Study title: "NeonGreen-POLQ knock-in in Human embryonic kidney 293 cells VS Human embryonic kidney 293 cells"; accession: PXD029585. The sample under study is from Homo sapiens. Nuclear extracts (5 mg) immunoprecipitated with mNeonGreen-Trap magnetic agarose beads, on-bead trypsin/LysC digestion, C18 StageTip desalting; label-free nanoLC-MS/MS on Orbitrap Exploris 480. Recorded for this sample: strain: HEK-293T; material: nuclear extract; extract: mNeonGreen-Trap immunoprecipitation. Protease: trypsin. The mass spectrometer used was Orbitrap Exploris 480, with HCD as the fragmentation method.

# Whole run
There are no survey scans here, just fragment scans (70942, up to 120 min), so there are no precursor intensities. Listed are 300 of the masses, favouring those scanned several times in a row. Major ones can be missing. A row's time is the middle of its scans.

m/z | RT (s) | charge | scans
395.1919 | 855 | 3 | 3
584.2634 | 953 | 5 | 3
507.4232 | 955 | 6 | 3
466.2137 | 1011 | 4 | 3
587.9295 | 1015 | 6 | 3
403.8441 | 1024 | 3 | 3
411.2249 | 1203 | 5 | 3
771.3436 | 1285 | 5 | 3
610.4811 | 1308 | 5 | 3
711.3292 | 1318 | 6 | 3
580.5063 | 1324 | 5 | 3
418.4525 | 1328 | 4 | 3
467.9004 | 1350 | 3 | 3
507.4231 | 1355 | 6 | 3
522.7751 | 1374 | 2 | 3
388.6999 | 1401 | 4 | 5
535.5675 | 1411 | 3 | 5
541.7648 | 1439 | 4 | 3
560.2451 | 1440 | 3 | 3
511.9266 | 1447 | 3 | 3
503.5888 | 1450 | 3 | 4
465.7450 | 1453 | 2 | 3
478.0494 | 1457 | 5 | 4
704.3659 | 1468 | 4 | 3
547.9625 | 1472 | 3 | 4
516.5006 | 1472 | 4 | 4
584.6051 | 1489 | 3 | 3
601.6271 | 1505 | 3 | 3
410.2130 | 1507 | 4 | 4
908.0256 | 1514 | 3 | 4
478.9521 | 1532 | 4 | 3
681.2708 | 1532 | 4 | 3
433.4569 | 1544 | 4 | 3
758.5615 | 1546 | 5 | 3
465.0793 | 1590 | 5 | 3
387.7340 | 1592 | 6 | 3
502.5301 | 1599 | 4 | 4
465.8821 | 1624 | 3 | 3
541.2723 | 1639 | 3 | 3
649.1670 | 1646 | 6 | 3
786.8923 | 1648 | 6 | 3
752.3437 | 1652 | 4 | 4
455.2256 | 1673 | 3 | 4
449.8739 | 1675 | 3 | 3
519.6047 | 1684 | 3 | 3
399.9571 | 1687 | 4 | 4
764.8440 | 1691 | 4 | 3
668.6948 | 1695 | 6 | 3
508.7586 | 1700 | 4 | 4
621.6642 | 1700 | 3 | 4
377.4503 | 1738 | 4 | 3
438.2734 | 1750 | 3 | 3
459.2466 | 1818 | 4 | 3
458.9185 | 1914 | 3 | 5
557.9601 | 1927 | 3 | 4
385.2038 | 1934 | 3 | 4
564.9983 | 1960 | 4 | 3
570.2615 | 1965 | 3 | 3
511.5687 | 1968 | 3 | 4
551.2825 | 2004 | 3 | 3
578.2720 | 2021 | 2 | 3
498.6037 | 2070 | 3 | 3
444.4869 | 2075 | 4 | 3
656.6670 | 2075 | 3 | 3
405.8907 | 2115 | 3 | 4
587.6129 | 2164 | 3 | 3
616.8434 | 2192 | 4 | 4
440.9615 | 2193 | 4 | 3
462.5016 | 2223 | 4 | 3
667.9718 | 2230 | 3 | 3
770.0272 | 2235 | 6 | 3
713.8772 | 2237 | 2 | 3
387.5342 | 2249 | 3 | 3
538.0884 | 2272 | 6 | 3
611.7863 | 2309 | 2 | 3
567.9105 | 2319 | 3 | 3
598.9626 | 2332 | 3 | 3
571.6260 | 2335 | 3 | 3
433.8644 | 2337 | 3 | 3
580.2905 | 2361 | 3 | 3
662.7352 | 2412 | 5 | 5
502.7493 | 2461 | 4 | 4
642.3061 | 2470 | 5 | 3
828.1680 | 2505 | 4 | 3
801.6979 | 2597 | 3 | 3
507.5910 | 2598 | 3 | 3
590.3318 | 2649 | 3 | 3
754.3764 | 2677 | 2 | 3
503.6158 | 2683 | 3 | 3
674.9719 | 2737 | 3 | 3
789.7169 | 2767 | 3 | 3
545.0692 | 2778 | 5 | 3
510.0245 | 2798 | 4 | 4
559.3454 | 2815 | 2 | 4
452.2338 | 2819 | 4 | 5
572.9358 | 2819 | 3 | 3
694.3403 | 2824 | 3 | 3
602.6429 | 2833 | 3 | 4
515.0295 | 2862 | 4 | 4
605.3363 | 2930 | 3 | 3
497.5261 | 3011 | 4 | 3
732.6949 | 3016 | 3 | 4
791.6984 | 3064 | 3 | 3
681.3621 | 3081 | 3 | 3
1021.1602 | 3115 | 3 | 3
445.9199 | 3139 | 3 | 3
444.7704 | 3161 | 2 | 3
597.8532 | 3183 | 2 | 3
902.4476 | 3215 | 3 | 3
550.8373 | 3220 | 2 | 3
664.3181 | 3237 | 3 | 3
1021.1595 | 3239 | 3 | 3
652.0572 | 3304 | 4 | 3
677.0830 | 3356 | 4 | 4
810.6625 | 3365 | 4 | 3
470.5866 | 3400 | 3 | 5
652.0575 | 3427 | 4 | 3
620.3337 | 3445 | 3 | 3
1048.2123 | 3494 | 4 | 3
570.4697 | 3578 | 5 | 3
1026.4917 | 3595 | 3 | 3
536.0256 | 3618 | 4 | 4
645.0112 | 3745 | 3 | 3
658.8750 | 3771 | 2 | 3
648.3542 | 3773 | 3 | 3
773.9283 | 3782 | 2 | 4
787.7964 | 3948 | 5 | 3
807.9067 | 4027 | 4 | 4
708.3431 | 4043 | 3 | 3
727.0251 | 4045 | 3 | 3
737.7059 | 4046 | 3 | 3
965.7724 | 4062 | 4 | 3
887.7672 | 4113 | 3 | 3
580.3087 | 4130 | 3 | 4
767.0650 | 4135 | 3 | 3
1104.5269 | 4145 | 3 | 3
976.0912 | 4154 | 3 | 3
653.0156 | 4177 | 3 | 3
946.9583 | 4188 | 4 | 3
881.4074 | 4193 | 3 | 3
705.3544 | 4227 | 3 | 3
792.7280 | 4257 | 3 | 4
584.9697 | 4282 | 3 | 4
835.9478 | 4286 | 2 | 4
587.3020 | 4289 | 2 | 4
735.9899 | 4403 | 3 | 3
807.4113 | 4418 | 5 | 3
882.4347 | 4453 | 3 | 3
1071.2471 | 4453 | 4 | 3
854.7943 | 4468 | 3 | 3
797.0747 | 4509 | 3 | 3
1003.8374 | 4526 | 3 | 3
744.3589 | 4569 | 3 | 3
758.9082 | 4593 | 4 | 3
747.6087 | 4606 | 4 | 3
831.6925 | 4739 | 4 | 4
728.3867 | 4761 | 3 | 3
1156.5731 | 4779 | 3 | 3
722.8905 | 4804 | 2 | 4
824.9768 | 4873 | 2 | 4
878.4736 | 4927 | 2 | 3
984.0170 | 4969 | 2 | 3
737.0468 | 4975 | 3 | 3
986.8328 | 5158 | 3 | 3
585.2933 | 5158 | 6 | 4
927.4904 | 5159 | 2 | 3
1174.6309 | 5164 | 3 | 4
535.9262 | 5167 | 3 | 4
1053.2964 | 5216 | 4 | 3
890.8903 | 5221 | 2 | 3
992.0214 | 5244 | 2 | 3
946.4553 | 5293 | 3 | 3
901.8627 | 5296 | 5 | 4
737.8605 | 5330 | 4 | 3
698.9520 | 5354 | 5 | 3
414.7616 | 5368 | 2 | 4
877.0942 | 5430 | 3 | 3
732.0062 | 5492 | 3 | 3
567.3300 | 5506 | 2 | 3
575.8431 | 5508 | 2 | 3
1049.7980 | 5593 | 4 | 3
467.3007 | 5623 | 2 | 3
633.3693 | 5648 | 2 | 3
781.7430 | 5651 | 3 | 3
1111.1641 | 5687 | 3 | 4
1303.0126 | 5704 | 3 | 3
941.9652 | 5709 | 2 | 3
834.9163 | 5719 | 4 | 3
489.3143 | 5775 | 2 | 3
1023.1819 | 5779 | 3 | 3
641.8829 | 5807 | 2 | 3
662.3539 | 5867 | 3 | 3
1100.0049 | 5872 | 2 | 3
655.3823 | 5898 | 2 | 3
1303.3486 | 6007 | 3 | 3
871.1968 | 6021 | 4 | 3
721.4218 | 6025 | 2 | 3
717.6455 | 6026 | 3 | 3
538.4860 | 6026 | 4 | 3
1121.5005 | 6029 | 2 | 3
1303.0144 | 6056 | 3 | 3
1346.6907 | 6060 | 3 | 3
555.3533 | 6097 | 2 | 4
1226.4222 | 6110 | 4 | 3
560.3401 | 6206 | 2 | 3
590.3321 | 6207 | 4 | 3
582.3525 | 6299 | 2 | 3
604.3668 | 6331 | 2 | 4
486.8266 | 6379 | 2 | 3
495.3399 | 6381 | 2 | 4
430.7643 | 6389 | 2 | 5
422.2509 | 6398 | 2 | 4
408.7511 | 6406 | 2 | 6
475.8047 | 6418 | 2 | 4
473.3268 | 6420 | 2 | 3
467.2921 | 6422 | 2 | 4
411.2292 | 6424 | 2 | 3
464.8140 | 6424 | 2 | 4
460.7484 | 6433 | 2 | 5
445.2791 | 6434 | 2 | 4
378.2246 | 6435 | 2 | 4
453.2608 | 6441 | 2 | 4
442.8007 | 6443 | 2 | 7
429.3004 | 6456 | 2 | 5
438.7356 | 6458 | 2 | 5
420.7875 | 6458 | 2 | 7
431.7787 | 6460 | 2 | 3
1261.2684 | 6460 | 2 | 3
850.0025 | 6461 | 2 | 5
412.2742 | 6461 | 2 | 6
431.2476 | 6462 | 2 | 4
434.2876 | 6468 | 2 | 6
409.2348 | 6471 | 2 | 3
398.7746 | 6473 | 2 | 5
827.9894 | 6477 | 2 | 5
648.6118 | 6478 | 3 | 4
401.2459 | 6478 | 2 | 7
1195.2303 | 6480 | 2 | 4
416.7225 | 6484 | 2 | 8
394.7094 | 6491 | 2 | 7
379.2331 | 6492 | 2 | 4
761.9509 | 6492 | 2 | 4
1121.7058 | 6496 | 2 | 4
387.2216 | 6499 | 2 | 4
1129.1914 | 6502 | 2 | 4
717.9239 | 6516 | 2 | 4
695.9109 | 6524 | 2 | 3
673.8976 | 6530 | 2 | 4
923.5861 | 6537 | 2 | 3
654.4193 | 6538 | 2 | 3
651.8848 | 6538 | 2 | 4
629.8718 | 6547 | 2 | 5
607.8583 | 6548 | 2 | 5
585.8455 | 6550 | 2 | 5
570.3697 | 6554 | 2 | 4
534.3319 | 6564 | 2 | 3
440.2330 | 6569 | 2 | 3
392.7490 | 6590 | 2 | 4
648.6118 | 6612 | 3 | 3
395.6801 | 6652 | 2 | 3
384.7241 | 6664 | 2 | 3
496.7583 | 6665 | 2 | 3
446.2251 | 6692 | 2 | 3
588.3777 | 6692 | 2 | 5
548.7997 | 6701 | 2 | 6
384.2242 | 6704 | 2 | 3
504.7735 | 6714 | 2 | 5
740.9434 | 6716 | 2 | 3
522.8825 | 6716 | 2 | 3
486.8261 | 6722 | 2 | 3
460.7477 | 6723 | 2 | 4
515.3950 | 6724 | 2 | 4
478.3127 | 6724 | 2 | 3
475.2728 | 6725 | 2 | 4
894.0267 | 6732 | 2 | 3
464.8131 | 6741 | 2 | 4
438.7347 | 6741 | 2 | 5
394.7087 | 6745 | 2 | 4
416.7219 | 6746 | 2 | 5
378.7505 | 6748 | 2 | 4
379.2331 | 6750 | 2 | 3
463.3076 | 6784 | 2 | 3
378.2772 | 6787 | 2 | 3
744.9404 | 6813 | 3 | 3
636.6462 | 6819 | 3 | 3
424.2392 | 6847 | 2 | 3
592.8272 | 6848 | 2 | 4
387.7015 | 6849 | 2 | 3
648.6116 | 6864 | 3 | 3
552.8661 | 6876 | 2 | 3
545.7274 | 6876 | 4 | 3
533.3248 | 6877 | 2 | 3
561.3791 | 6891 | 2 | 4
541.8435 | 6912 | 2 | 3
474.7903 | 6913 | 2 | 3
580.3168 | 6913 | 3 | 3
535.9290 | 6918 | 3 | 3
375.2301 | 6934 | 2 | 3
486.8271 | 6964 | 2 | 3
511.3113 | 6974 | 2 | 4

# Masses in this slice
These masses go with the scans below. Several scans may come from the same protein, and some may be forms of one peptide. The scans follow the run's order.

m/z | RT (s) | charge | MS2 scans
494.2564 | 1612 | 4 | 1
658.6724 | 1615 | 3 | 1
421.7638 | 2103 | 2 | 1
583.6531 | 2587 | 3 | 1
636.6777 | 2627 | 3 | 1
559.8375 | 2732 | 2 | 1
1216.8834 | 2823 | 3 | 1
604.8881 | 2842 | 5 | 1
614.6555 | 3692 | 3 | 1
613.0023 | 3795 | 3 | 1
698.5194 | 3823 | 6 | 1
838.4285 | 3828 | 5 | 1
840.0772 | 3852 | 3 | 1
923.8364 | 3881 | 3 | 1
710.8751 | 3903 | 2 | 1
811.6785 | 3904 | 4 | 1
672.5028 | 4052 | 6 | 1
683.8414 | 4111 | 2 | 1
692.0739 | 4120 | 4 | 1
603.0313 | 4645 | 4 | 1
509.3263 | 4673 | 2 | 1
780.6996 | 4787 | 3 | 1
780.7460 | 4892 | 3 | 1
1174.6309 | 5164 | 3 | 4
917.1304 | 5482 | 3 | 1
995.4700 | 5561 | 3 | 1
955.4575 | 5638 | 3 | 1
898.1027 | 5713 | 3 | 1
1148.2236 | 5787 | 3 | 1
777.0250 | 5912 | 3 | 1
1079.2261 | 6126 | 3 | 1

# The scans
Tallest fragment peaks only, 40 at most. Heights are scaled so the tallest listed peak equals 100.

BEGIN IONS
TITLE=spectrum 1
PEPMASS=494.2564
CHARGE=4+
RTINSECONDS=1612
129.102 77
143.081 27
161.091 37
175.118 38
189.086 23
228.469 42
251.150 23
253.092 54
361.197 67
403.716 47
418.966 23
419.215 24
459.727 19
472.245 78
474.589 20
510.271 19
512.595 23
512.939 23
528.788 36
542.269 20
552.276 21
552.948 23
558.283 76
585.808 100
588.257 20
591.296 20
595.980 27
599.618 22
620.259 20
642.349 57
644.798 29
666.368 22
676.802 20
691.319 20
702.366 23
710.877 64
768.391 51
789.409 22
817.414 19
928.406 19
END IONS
ID: STLHDHLNLHSGARPYR
Reliability: high
Next best: n/a
Matched peaks:
- y1, 175.118
- y7(2+), 403.716
- y8(2+), 472.245
- y9(2+), 528.788
- y10(2+), 585.808
- y11(2+), 642.349
- y12(2+), 710.877
- y13(2+), 768.391
- y13(3+), 512.595
- y14(3+), 558.283
- y14(4+), 418.966
- y15(3+), 595.980
- b2, 189.086
- b6, 691.319
- b8(2+), 459.727
- b11(3+), 419.215
- y6-NH3, 702.366
- a2, 161.091
- internal LH, 251.150
- internal HD, 253.092

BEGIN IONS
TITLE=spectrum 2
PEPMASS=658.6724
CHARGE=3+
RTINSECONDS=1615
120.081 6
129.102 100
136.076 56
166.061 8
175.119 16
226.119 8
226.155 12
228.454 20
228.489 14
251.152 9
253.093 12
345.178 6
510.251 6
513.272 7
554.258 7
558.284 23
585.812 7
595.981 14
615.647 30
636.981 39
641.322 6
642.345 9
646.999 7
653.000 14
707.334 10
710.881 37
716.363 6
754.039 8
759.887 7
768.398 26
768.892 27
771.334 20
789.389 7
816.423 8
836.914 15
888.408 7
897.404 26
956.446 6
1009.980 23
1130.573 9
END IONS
The same neutral mass as scan 1, at another charge and at about the same time. Recurring here: scan 1's y1, y10(2+), y11(2+), y12(2+), y13(2+), y14(3+) and y15(3+).
ID: STLHDHLNLHSGARPYR
Reliability: fairly high
Next best: n/a
Matched peaks:
- y1, 175.119
- y10(2+), 585.812
- y11(2+), 642.345
- y12(2+), 710.881
- y13(2+), 768.398
- y14(2+), 836.914
- y14(3+), 558.284
- y15(3+), 595.981
- b5, 554.258
- y13-NH3(2+), 759.887
- p-NH3(3+), 653.000
- Imm-Y, 136.076
- y13(2+) 13C, 768.892

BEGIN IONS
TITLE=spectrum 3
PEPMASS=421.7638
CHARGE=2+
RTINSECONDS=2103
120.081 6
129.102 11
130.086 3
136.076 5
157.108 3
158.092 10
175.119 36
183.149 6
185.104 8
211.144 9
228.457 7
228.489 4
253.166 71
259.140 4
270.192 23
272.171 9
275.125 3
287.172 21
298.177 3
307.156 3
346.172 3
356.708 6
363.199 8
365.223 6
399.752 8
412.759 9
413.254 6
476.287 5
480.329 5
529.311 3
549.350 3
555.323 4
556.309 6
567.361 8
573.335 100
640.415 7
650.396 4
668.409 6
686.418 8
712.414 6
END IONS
ID: LRPLSTR
Reliability: high
Next best: n/a
Matched peaks:
- y1, 175.119
- y3, 363.199
- y4, 476.287
- y5, 573.335
- y5(2+), 287.172
- y6(2+), 365.223
- b2, 270.192
- b4, 480.329
- b5, 567.361
- b6, 668.409
- y1-H2O, 157.108
- y1-NH3, 158.092
- y2-NH3, 259.140
- y3-NH3, 346.172
- y5-H2O, 555.323
- y5-NH3, 556.309
- y6-NH3, 712.414
- y6-NH3(2+), 356.708
- b2-NH3, 253.166
- b5-H2O, 549.350
- b6-H2O, 650.396
- a6, 640.415
- p-H2O(2+), 412.759
- p-NH3(2+), 413.254
- internal PL-CO, 183.149
- internal PL, 211.144
- internal PLS, 298.177

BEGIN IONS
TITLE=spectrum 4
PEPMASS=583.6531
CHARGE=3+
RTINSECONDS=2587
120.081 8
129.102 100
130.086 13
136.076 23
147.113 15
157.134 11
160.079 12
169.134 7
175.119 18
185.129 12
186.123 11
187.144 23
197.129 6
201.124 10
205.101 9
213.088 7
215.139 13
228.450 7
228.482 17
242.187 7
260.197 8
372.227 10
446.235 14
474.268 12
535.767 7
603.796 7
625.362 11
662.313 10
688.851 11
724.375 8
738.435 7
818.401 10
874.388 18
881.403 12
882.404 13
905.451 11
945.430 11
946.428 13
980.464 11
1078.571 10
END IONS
ID: GKELKDPDQLYTTLK
Reliability: fairly high
Next best: n/a
Matched peaks:
- y1, 147.113
- y2, 260.197
- y5, 625.362
- y6, 738.435
- y9, 1078.571
- b2, 186.123
- y1-H2O, 129.102
- y1-NH3, 130.086
- y2-H2O, 242.187
- Imm-Y, 136.076

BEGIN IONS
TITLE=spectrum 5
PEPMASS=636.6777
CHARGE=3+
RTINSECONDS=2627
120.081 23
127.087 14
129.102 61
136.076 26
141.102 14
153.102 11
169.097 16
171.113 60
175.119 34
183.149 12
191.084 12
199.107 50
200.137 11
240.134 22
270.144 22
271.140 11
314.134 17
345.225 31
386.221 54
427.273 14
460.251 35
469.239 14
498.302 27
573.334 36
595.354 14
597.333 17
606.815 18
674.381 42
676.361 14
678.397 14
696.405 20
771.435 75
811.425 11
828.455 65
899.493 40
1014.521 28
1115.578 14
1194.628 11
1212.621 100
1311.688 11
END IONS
ID: TPAAQKVPTDAGPTLDVAR
Reliability: high
Next best: n/a
Matched peaks:
- y1, 175.119
- y3, 345.225
- y4, 460.251
- y5, 573.334
- y6, 674.381
- y7, 771.435
- y7(2+), 386.221
- y8, 828.455
- y9, 899.493
- y10, 1014.521
- y11, 1115.578
- y12, 1212.621
- y12(2+), 606.815
- y13, 1311.688
- b2, 199.107
- b3, 270.144
- b5, 469.239
- b6, 597.333
- b7, 696.405
- y8-NH3, 811.425
- b7-H2O, 678.397
- a2, 171.113
- internal PA-CO, 141.102
- internal PA, 169.097
- internal PAA, 240.134
- internal AAQ, 271.140
- internal PTD, 314.134
- internal PAAQKV, 595.354

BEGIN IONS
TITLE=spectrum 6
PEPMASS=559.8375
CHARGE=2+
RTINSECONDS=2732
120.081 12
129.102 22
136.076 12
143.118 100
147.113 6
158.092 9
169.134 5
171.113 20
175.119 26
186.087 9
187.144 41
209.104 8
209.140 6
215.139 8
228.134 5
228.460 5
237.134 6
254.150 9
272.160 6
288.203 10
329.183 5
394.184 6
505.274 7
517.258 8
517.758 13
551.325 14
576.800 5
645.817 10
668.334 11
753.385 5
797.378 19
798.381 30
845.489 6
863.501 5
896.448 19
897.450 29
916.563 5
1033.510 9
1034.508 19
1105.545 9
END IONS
ID: RVLEYLAVR
Reliability: fairly high
Next best: n/a
Matched peaks:
- y1, 175.119
- y7, 863.501
- b7, 845.489
- y1-NH3, 158.092
- p-NH3(2+), 551.325
- Imm-Y, 136.076
Likely interfering peptide: GITINAAHVEYSTAAR, charge 3, m/z 558.63; its peaks: b2 171.113, b3 272.160, y5 505.274, y6 668.334, y7 797.378, y8 896.448, y9 1033.510

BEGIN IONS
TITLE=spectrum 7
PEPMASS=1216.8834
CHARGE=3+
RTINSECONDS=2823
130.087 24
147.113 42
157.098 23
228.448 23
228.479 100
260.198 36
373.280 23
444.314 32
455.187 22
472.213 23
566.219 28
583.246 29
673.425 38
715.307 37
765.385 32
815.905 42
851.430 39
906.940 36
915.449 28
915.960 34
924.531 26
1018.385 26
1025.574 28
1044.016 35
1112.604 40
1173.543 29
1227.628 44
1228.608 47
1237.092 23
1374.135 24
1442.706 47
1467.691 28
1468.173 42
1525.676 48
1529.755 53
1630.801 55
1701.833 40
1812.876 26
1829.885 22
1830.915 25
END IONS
ID: VGSNNQDGMDSAQEEGTVQATSSQDSTNHTQALLK
Reliability: high
Next best: n/a
Matched peaks:
- y1, 147.113
- y2, 260.198
- y3, 373.280
- y4, 444.314
- y6, 673.425
- y8, 924.531
- y9, 1025.574
- y10, 1112.604
- y11, 1227.628
- y13, 1442.706
- y14, 1529.755
- y14(2+), 765.385
- y15, 1630.801
- y15(2+), 815.905
- y16, 1701.833
- y16(2+), 851.430
- y17, 1829.885
- y17(2+), 915.449
- y20(2+), 1044.016
- y23(2+), 1237.092
- y28(2+), 1467.691
- b2, 157.098
- b5, 472.213
- b7, 715.307
- b10, 1018.385
- y1-NH3, 130.087
- y17-NH3, 1812.876
- y17-NH3(2+), 906.940
- b5-NH3, 455.187
- b6-NH3, 583.246

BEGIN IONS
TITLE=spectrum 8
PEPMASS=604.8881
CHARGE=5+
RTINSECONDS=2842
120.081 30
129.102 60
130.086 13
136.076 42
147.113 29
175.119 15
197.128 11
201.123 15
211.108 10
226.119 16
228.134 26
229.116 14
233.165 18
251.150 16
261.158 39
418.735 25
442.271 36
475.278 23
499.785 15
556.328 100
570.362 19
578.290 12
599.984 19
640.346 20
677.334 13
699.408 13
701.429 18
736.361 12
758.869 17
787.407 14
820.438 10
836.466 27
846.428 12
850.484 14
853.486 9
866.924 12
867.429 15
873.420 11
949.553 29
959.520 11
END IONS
ID: VQIDTFKENENGEYTEHLHSASCQIK
Reliability: fairly high
Next best: n/a
Matched peaks:
- y1, 147.113
- y5, 578.290
- y7, 736.361
- y8, 873.420
- y12(2+), 677.334
- y13(2+), 758.869
- b2, 228.134
- y1-H2O, 129.102
- y1-NH3, 130.086
- b2-NH3, 211.108
- Imm-F, 120.081
- Imm-Y, 136.076

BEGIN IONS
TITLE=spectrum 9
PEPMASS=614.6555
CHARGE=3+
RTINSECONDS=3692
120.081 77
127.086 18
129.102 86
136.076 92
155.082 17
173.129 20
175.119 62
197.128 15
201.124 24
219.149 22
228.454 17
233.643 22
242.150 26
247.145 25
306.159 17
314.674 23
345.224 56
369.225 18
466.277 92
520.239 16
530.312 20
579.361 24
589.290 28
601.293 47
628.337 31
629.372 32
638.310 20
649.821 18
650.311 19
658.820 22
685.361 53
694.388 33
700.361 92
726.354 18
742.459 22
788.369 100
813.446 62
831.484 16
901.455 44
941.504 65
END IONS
ID: LTRDDVIQICGPADGIR
Reliability: high
Next best: n/a
Matched peaks:
- y1, 175.119
- y3, 345.224
- y6, 628.337
- y6(2+), 314.674
- y7, 685.361
- y8, 788.369
- y9, 901.455
- b5, 601.293
- b6, 700.361
- b7, 813.446
- b8, 941.504
- y6-NH3(2+), 306.159
- b2-H2O, 197.128
- internal GP-CO, 127.086
- internal GP, 155.082
- internal IQ, 242.150
Likely interfering peptide: QHEAQHGVTSLQLGYIDLPPPR, charge 4, m/z 614.82; its peaks: y3 369.225, y4 466.277, y5 579.361, y6 694.388

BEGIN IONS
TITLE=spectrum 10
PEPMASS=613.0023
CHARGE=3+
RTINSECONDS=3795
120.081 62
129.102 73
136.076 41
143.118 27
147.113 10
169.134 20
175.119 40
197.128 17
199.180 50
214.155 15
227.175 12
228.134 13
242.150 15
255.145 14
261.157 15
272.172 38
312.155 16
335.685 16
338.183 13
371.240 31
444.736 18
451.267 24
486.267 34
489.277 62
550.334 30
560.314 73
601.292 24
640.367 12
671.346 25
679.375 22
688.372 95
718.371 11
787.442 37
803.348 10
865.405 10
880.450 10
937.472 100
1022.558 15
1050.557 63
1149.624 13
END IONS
ID: LIPMLNPDGVVRGHYR
Reliability: fairly high
Next best: n/a
Matched peaks:
- y1, 175.119
- y2, 338.183
- y5, 688.372
- y6, 787.442
- b2, 227.175
- b10, 1050.557
- b11, 1149.624
- y5-NH3, 671.346
- b5-H2O, 550.334
- a2, 199.180
- Imm-Y, 136.076
Likely interfering peptide: KLPVDSVFNKFEDEDSDDVPR, charge 4, m/z 613.55; its peaks: y2 272.172, y3 371.240, y4 486.267, y5 601.292, b6 640.367, y7 803.348

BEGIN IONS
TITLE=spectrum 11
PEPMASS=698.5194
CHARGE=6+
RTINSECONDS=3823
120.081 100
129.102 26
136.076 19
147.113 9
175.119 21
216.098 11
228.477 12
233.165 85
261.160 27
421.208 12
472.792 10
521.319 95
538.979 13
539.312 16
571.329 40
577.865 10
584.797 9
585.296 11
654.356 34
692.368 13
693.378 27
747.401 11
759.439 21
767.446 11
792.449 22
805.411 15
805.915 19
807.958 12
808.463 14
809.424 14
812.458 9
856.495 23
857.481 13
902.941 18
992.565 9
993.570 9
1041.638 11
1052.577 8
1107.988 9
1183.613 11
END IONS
ID: FIMGDSSVQDQWKELSHEDLEPPPEHIPPPPRPPKR
Reliability: low
Next best: n/a
Matched peaks:
- y1, 175.119
- y8(2+), 472.792
- y9, 1041.638
- y9(2+), 521.319
- y10(2+), 577.865
- y13(2+), 759.439
- y14(2+), 807.958
- y14(3+), 538.979
- y15(2+), 856.495
- y15(3+), 571.329
- b2, 261.160
- b19-H2O(2+), 1107.988
- a2, 233.165
- internal EPPP, 421.208
- Imm-F, 120.081
- y14(3+) 13C, 539.312
- y14(2+) 13C, 808.463

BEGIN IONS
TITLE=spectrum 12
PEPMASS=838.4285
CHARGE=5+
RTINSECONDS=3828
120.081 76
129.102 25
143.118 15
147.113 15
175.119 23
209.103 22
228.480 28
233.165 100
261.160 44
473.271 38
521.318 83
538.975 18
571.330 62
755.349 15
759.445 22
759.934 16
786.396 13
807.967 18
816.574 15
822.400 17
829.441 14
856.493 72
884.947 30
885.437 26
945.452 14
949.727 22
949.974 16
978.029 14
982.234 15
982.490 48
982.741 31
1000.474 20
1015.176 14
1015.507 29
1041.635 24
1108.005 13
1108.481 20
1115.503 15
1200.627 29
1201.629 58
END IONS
ID: FIMGDSSVQDQWKELSHEDLEPPPEHIPPPPRPPKR selected as M+2
Reliability: low
Next best: n/a
Matched peaks:
- y1, 175.119
- y9, 1041.635
- y9(2+), 521.318
- y13(2+), 759.445
- y14(2+), 807.967
- y14(3+), 538.975
- y15(2+), 856.493
- y15(3+), 571.330
- b2, 261.160
- b19-NH3(2+), 1108.481
- a2, 233.165
- Imm-F, 120.081

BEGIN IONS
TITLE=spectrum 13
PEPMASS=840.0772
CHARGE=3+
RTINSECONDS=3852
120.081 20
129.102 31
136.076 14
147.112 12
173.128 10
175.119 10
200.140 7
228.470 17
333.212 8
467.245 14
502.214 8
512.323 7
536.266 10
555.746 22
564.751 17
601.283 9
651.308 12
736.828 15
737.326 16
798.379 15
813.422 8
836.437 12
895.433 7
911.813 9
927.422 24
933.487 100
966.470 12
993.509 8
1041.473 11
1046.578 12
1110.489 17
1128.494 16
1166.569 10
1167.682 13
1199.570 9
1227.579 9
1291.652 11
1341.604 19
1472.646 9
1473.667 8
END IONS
ID: RETYTFENSVNMLPSSTEVSVK
Reliability: high
Next best: n/a
Matched peaks:
- y1, 147.112
- y3, 333.212
- y8, 836.437
- y9, 933.487
- y9(2+), 467.245
- y10, 1046.578
- y12, 1291.652
- b5, 651.308
- b6, 798.379
- b7, 927.422
- b8, 1041.473
- b9, 1128.494
- b9(2+), 564.751
- b11, 1341.604
- b12, 1472.646
- b12(2+), 736.828
- y1-H2O, 129.102
- b9-H2O, 1110.489
- b9-H2O(2+), 555.746
- internal PSSTE, 502.214
- internal PSSTEV, 601.283
- Imm-F, 120.081
- Imm-Y, 136.076
- b12(2+) 13C, 737.326

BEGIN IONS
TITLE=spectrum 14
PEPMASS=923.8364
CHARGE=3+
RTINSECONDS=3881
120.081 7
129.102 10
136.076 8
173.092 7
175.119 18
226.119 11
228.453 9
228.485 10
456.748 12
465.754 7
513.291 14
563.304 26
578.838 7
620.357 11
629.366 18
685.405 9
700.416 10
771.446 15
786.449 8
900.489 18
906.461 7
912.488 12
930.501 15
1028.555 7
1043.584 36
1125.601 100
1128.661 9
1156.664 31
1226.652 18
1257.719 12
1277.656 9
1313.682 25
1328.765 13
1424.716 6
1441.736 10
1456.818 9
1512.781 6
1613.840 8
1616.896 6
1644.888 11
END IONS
ID: RLSSLGATGSLITAQSTPQEAANQLVR
Reliability: high
Next best: n/a
Matched peaks:
- y1, 175.119
- y5, 629.366
- y6, 700.416
- y7, 771.446
- y8, 900.489
- y9, 1028.555
- y10, 1125.601
- y10(2+), 563.304
- y11, 1226.652
- y12, 1313.682
- y13, 1441.736
- y14, 1512.781
- y15, 1613.840
- b7, 685.405
- b8, 786.449
- b10, 930.501
- b10(2+), 465.754
- b11, 1043.584
- b12, 1156.664
- b12(2+), 578.838
- b13, 1257.719
- b14, 1328.765
- b15, 1456.818
- b17, 1644.888
- y13-NH3, 1424.716
- b10-H2O, 912.488
- b10-H2O(2+), 456.748
- b11-H2O(2+), 513.291
- b13-H2O(2+), 620.357
- a17, 1616.896
- internal AT, 173.092
- internal PQ, 226.119

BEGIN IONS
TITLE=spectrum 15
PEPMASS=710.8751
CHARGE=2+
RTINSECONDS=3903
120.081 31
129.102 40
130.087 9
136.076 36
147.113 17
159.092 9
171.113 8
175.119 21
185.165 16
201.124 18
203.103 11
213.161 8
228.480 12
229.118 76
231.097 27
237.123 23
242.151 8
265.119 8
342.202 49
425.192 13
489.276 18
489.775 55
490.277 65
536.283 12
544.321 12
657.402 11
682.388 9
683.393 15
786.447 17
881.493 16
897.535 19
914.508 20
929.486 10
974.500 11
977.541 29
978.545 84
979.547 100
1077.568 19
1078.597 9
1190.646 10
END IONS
ID: TELYQELGLQAR
Reliability: high
Next best: n/a
Matched peaks:
- y1, 175.119
- y5, 544.321
- y6, 657.402
- y7, 786.447
- y8, 914.508
- y9, 1077.568
- y10, 1190.646
- b2, 231.097
- a2, 203.103
- Imm-Y, 136.076

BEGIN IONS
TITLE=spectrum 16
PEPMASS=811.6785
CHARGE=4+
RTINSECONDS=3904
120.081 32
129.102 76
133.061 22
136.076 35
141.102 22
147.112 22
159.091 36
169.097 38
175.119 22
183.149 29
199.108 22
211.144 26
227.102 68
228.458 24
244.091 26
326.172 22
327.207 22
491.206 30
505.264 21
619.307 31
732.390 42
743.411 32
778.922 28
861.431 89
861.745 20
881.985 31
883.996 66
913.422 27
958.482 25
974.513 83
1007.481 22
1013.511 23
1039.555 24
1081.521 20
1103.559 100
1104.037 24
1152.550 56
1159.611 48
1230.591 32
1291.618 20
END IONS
ID: MMLAVHTEPAAPEVPLAPTKPTAQLMATAQK
Reliability: fairly high
Next best: n/a
Matched peaks:
- y1, 147.112
- y11, 1159.611
- y14(2+), 743.411
- y15(2+), 778.922
- y17(2+), 883.996
- b8, 913.422
- b10, 1081.521
- b11, 1152.550
- y1-H2O, 129.102
- internal PEV, 326.172
Likely interfering peptide: MSGGWELELNGTEAK, charge 2, m/z 811.38; its peaks: y5 505.264, y6 619.307, y7 732.390, y8 861.431, y9 974.513, y10 1103.559

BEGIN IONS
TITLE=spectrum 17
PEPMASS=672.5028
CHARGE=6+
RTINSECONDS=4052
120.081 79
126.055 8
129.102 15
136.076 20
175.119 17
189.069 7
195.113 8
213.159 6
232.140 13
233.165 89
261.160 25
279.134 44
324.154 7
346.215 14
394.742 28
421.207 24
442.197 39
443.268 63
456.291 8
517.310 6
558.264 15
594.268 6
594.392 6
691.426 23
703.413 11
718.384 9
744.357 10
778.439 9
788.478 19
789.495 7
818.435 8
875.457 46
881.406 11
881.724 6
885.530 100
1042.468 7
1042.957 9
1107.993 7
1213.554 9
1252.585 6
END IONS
ID: FIMGDSSVQDQWKELSHEDLEPPPEHIPPPPRPPK
Reliability: low
Next best: n/a
Matched peaks:
- y6, 691.426
- y6(2+), 346.215
- y7, 788.478
- y7(2+), 394.742
- y8, 885.530
- y8(2+), 443.268
- y14(2+), 778.439
- b2, 261.160
- y1-H2O, 129.102
- b19-H2O(2+), 1107.993
- a2, 233.165
- internal MG, 189.069
- internal PP, 195.113
- internal EPP, 324.154
- internal EPPP, 421.207
- internal DQWK, 558.264
- Imm-F, 120.081

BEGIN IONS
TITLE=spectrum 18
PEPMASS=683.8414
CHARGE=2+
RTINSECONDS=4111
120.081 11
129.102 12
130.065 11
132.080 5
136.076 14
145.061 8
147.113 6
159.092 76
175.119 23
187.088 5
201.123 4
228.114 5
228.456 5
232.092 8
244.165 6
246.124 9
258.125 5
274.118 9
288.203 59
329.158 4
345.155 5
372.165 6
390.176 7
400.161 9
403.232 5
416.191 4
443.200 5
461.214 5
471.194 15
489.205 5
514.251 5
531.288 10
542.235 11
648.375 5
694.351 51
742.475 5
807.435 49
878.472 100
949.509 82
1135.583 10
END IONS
ID: SGSWAAIYQDIR
Reliability: high
Next best: n/a
Matched peaks:
- y1, 175.119
- y2, 288.203
- y3, 403.232
- y4, 531.288
- y5, 694.351
- y6, 807.435
- y7, 878.472
- y8, 949.509
- y9, 1135.583
- b2, 145.061
- b3, 232.092
- b5, 489.205
- b4-H2O, 400.161
- b5-H2O, 471.194
- b6-H2O, 542.235
- a5, 461.214
- internal SW-CO, 246.124
- internal WA, 258.125
- internal SW, 274.118
- internal WAA, 329.158
- internal SWA, 345.155
- internal SWAA, 416.191
- Imm-Y, 136.076
- Imm-W, 159.092

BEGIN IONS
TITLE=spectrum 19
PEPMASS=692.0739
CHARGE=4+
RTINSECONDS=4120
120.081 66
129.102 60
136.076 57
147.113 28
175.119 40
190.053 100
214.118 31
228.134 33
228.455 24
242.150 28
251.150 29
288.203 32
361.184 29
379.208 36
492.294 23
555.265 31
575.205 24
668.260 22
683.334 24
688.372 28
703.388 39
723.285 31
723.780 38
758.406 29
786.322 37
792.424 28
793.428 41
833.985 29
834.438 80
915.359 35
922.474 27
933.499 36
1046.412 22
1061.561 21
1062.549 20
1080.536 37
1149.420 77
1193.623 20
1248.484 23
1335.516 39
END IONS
ID: IHQIGPGMVQQIQSVCMECQGHGER
Reliability: high
Next best: n/a
Matched peaks:
- y1, 175.119
- y3, 361.184
- y5, 555.265
- y6, 683.334
- y7, 786.322
- y8, 915.359
- y9, 1046.412
- y10, 1149.420
- y10(2+), 575.205
- y11, 1248.484
- y12, 1335.516
- y12(2+), 668.260
- b2, 251.150
- b3, 379.208
- b4, 492.294
- b7, 703.388
- b8, 834.438
- b9, 933.499
- b10, 1061.561
- y13-H2O(2+), 723.285
- y13-NH3(2+), 723.780
- internal VQ, 228.134
- internal QI, 242.150

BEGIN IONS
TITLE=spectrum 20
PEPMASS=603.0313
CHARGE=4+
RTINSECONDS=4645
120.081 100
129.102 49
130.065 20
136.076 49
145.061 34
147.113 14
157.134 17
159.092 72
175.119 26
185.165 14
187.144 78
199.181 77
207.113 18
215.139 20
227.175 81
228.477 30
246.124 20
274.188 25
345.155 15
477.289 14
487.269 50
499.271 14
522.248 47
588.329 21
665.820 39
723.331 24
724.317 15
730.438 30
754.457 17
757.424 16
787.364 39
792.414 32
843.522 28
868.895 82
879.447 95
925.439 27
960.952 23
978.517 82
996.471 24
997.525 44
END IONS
ID: SGSWAAIYQDIRHEASDFPCR
Reliability: high
Next best: n/a
Matched peaks:
- y1, 175.119
- y4, 522.248
- y6, 724.317
- y11(2+), 665.820
- y12(2+), 723.331
- y13(2+), 787.364
- y14(2+), 868.895
- y15(2+), 925.439
- y16(2+), 960.952
- y17(2+), 996.471
- b2, 145.061
- internal SWA, 345.155
- Imm-F, 120.081
- Imm-Y, 136.076
- Imm-W, 159.092
Likely interfering peptide: LLVSGFWGVAR, charge 2, m/z 602.85; its peaks: b2 227.175, y5 588.329, y7 792.414, y8 879.447, y9 978.517

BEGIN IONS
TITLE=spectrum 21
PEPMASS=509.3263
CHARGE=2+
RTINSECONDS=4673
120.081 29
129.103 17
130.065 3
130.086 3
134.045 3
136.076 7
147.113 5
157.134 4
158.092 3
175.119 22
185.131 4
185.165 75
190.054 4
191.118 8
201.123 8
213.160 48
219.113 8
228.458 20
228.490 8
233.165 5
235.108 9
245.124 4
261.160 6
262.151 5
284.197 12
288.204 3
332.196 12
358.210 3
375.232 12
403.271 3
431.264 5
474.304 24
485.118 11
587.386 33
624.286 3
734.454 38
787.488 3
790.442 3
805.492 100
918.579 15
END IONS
ID: VLAFLVLSR
Reliability: high
Next best: n/a
Matched peaks:
- y1, 175.119
- y2, 262.151
- y3, 375.232
- y4, 474.304
- y5, 587.386
- y6, 734.454
- y7, 805.492
- y8, 918.579
- b2, 213.160
- b3, 284.197
- b4, 431.264
- y1-NH3, 158.092
- y2-NH3, 245.124
- y3-NH3, 358.210
- y7-H2O, 787.488
- a2, 185.165
- a4, 403.271
- internal AF-CO, 191.118
- internal LS, 201.123
- internal AF, 219.113
- internal FL-CO, 233.165
- internal FL, 261.160
- internal LAF, 332.196
- Imm-F, 120.081

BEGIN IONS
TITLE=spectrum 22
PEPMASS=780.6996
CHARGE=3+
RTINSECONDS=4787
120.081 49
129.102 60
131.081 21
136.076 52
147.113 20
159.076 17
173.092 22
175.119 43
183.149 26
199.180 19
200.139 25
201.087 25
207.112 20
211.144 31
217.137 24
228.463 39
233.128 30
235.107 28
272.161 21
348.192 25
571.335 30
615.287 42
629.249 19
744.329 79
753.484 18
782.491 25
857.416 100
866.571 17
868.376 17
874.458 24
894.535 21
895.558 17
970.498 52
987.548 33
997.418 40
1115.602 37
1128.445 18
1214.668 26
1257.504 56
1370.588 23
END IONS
ID: SSAGIDHAEEMELLLENYYR
Reliability: fairly high
Next best: n/a
Matched peaks:
- y1, 175.119
- y4, 615.287
- y5, 744.329
- y6, 857.416
- y7, 970.498
- b9, 868.376
- b10, 997.418
- b12, 1257.504
- b12(2+), 629.249
- b13, 1370.588
- internal SA-CO, 131.081
- internal SA, 159.076
- internal AE-CO, 173.092
- internal AE, 201.087
- Imm-Y, 136.076

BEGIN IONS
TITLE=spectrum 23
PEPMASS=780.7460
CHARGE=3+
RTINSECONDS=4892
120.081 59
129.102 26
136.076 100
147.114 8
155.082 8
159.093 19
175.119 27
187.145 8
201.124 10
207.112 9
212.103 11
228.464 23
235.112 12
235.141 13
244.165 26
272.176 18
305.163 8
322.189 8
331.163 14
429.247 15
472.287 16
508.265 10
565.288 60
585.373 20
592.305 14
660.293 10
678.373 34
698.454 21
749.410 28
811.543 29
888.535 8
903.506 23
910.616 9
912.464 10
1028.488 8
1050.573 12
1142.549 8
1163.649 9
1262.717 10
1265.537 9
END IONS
ID: ESQEKEWNVGDQVLLLSLPR
Reliability: fairly high
Next best: n/a
Matched peaks:
- y1, 175.119
- y2, 272.176
- y4, 472.287
- y5, 585.373
- y6, 698.454
- y7, 811.543
- y8, 910.616
- Imm-W, 159.093

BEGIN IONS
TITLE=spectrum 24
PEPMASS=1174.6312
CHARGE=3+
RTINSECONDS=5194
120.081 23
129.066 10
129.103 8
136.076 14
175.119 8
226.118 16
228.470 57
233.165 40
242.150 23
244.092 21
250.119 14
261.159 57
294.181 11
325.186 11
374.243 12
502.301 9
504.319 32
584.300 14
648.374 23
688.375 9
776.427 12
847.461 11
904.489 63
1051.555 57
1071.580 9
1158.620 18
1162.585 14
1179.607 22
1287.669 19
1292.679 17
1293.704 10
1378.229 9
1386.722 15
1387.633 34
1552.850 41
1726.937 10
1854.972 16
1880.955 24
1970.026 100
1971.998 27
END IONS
ID: no peptide assigned

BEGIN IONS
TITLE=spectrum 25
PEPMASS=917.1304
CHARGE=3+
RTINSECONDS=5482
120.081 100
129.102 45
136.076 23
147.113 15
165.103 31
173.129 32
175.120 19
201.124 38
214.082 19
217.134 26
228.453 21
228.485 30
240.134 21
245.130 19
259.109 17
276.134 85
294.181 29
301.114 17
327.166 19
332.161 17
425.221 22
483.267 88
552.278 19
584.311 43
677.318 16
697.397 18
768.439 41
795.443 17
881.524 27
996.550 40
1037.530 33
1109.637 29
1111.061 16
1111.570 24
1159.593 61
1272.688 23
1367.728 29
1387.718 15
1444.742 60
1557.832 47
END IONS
ID: LSGSSPFSSAFNSLSLDKESGLLMFK
Reliability: fairly high
Next best: n/a
Matched peaks:
- y1, 147.113
- y2, 294.181
- y3, 425.221
- y7, 795.443
- y10(2+), 584.311
- y12, 1367.728
- y19(2+), 1037.530
- y20(2+), 1111.061
- y21(2+), 1159.593
- b2, 201.124
- y1-H2O, 129.102
- b3-H2O, 240.134
- b4-H2O, 327.166
- a2, 173.129
- internal SPF, 332.161
- Imm-F, 120.081
- y20(2+) 13C, 1111.570

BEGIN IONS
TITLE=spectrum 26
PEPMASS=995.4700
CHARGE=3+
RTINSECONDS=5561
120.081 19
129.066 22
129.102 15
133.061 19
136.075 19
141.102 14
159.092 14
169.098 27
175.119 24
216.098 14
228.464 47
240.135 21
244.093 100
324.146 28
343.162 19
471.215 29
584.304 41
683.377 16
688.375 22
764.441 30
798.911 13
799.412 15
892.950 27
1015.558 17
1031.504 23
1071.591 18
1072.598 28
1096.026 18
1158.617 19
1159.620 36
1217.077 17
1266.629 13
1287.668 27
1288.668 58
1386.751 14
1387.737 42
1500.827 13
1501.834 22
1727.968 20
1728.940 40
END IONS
ID: unassigned

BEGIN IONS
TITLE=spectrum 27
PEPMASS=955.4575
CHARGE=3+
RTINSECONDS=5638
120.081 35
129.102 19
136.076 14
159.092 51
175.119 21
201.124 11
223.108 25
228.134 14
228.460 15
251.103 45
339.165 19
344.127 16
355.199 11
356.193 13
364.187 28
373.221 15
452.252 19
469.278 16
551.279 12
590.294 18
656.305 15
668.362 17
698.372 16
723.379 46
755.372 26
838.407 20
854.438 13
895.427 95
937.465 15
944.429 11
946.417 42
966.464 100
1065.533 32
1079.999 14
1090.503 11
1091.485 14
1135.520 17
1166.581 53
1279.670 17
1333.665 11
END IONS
ID: SYILTQGPLPNTCGHFWEMVWEQK
Reliability: fairly high
Next best: n/a
Matched peaks:
- y4, 590.294
- y8, 1135.520
- y15(2+), 946.417
- y18(2+), 1079.999
- b2, 251.103
- b3, 364.187
- y1-H2O, 129.102
- a2, 223.108
- Imm-F, 120.081
- Imm-Y, 136.076
- Imm-W, 159.092

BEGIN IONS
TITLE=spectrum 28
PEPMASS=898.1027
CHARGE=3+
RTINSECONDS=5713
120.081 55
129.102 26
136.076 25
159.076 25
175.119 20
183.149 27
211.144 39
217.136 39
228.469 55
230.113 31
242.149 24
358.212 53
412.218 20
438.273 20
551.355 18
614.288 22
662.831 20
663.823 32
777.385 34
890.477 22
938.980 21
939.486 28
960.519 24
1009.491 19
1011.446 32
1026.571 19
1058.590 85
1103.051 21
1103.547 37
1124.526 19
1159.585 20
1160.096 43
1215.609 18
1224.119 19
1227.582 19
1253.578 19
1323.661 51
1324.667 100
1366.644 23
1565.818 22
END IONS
ID: ARDINTEQGQNVLEILQDCFEEK
Reliability: low
Next best: n/a
Matched peaks:
- y8, 1011.446
- y9, 1124.526
- y10, 1253.578
- y11, 1366.644
- b11, 1227.582
- b11(2+), 614.288
- b12(2+), 663.823
- y1-H2O, 129.102
- Imm-F, 120.081

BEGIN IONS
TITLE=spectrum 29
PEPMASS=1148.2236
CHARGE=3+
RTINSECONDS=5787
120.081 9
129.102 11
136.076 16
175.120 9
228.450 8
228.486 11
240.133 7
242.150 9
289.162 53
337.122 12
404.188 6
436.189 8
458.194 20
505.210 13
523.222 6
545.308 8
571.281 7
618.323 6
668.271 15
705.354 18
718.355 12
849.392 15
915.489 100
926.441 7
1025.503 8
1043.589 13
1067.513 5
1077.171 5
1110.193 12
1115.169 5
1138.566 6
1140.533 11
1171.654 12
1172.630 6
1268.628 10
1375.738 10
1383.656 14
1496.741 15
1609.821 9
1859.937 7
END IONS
ID: RGEDLFMCMDIQLVEALCGFQKPISTLDNR
Reliability: fairly high
Next best: n/a
Matched peaks:
- y1, 175.120
- y2, 289.162
- y3, 404.188
- y5, 618.323
- y6, 705.354
- y8, 915.489
- y9, 1043.589
- y10, 1171.654
- y12, 1375.738
- b4, 458.194
- b5, 571.281
- b6, 718.355
- b7, 849.392
- b16(2+), 926.441
- internal IQ, 242.150
- Imm-F, 120.081

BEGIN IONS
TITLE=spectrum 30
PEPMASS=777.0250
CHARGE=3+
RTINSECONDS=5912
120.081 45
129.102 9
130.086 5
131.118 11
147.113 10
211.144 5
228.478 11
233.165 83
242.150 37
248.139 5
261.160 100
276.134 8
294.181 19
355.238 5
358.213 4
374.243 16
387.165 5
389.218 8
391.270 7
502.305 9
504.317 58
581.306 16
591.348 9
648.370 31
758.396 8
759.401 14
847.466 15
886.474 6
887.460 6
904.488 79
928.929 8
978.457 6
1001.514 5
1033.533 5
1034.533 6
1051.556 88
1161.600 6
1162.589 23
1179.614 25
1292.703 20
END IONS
ID: MNQVEDEVFEEFCREIGVR
Reliability: low
Next best: n/a
Matched peaks:
- y15(2+), 928.929
- y16(2+), 978.457
- Imm-F, 120.081

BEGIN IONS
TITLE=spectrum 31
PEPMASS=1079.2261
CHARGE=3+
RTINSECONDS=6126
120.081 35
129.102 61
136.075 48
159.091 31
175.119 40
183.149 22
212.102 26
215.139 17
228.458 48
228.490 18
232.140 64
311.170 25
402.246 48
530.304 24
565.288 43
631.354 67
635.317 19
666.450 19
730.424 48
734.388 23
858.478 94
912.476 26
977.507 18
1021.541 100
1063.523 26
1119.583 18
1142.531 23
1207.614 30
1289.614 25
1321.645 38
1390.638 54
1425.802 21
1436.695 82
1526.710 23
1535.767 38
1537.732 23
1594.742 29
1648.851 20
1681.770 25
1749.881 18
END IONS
ID: VMKEFVGGNTPNVLTLVDNWYQVTQGIGR
Reliability: high
Next best: n/a
Matched peaks:
- y1, 175.119
- y2, 232.140
- y4, 402.246
- y5, 530.304
- y6, 631.354
- y7, 730.424
- y8, 858.478
- y9, 1021.541
- y10, 1207.614
- y11, 1321.645
- y12, 1436.695
- y13, 1535.767
- y14, 1648.851
- y15, 1749.881
- b5, 635.317
- b6, 734.388
- b10, 1063.523
- internal PN, 212.102
- internal LT, 215.139
- internal PNV, 311.170
- Imm-F, 120.081
- Imm-Y, 136.075
- Imm-W, 159.091

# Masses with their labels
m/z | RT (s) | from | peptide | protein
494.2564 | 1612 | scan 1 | STLHDHLNLHSGARPYR | ZBTB12
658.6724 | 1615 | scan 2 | STLHDHLNLHSGARPYR | ZBTB12
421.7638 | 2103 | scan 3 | LRPLSTR | NOC2L
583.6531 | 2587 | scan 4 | GKELKDPDQLYTTLK | KAT2A
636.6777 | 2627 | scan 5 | TPAAQKVPTDAGPTLDVAR | NYNRIN
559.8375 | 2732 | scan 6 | RVLEYLAVR | LONP2
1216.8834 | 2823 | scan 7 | VGSNNQDGMDSAQEEGTVQATSSQDSTNHTQALLK | NYNRIN
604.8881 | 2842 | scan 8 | VQIDTFKENENGEYTEHLHSASCQIK | TFCP2
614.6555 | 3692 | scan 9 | LTRDDVIQICGPADGIR | TFCP2
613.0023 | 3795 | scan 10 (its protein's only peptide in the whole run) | LIPMLNPDGVVRGHYR | AGBL5 (rests on one peptide)
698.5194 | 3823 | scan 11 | FIMGDSSVQDQWKELSHEDLEPPPEHIPPPPRPPKR (uncertain) | PTPN1, if the peptide is right
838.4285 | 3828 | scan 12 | FIMGDSSVQDQWKELSHEDLEPPPEHIPPPPRPPKR selected as M+2 (uncertain) | PTPN1, if the peptide is right
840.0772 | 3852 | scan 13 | RETYTFENSVNMLPSSTEVSVK | CENPC
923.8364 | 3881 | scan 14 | RLSSLGATGSLITAQSTPQEAANQLVR | NYNRIN
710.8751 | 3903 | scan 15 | TELYQELGLQAR | MRS2
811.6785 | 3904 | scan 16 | MMLAVHTEPAAPEVPLAPTKPTAQLMATAQK | NYNRIN
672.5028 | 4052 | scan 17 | FIMGDSSVQDQWKELSHEDLEPPPEHIPPPPRPPK (uncertain) | PTPN1, if the peptide is right
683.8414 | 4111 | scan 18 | SGSWAAIYQDIR | PTPN1
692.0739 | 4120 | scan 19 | IHQIGPGMVQQIQSVCMECQGHGER | DNAJA1
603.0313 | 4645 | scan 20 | SGSWAAIYQDIRHEASDFPCR | PTPN1
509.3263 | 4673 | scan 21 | VLAFLVLSR | NOC2L
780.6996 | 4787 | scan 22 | SSAGIDHAEEMELLLENYYR | MRS2
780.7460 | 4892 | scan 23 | ESQEKEWNVGDQVLLLSLPR | NYNRIN
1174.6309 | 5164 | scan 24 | unknown | -
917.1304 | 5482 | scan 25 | LSGSSPFSSAFNSLSLDKESGLLMFK | NYNRIN
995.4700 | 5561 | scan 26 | unknown | -
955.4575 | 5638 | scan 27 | SYILTQGPLPNTCGHFWEMVWEQK | PTPN1
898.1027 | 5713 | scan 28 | ARDINTEQGQNVLEILQDCFEEK (uncertain) | CENPC, if the peptide is right
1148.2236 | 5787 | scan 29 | RGEDLFMCMDIQLVEALCGFQKPISTLDNR | DNAJA1
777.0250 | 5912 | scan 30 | MNQVEDEVFEEFCREIGVR (uncertain) | SMC1A, if the peptide is right
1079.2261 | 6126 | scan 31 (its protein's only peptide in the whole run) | VMKEFVGGNTPNVLTLVDNWYQVTQGIGR | APOL2 (rests on one peptide)

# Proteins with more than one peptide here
- Scans 3 and 21: 2 peptides of Nucleolar complex protein 2 homolog (NOC2L, Q9Y3T9). These scans cover residues 311-319 and 687-693 of its 749 residues.
- Scans 5, 7, 14, 16, 23 and 25: 6 peptides of Protein NYNRIN (NYNRIN, Q9P2P1). These scans cover residues 260-321, 575-605, 680-698, 1501-1526 and 1820-1839 of its 1898 residues.
- Scans 8 and 9: 2 peptides of Alpha-globin transcription factor CP2 (TFCP2, Q12800). These scans cover residues 211-236 and 360-376 of its 502 residues.
- Scans 15 and 22: 2 peptides of Magnesium transporter MRS2 homolog, mitochondrial (MRS2, Q9HD23). These scans cover residues 105-116 and 282-301 of its 443 residues.
- Scans 18, 20 and 27: 3 peptides of Tyrosine-protein phosphatase non-receptor type 1 (PTPN1, P18031). These scans cover residues 13-33 and 80-103 of its 435 residues. Scans 11, 12 and 17 may belong here too.
- Scans 19 and 29: 2 peptides of DnaJ homolog subfamily A member 1 (DNAJA1, P31689). These scans cover residues 162-186 and 254-283 of its 397 residues.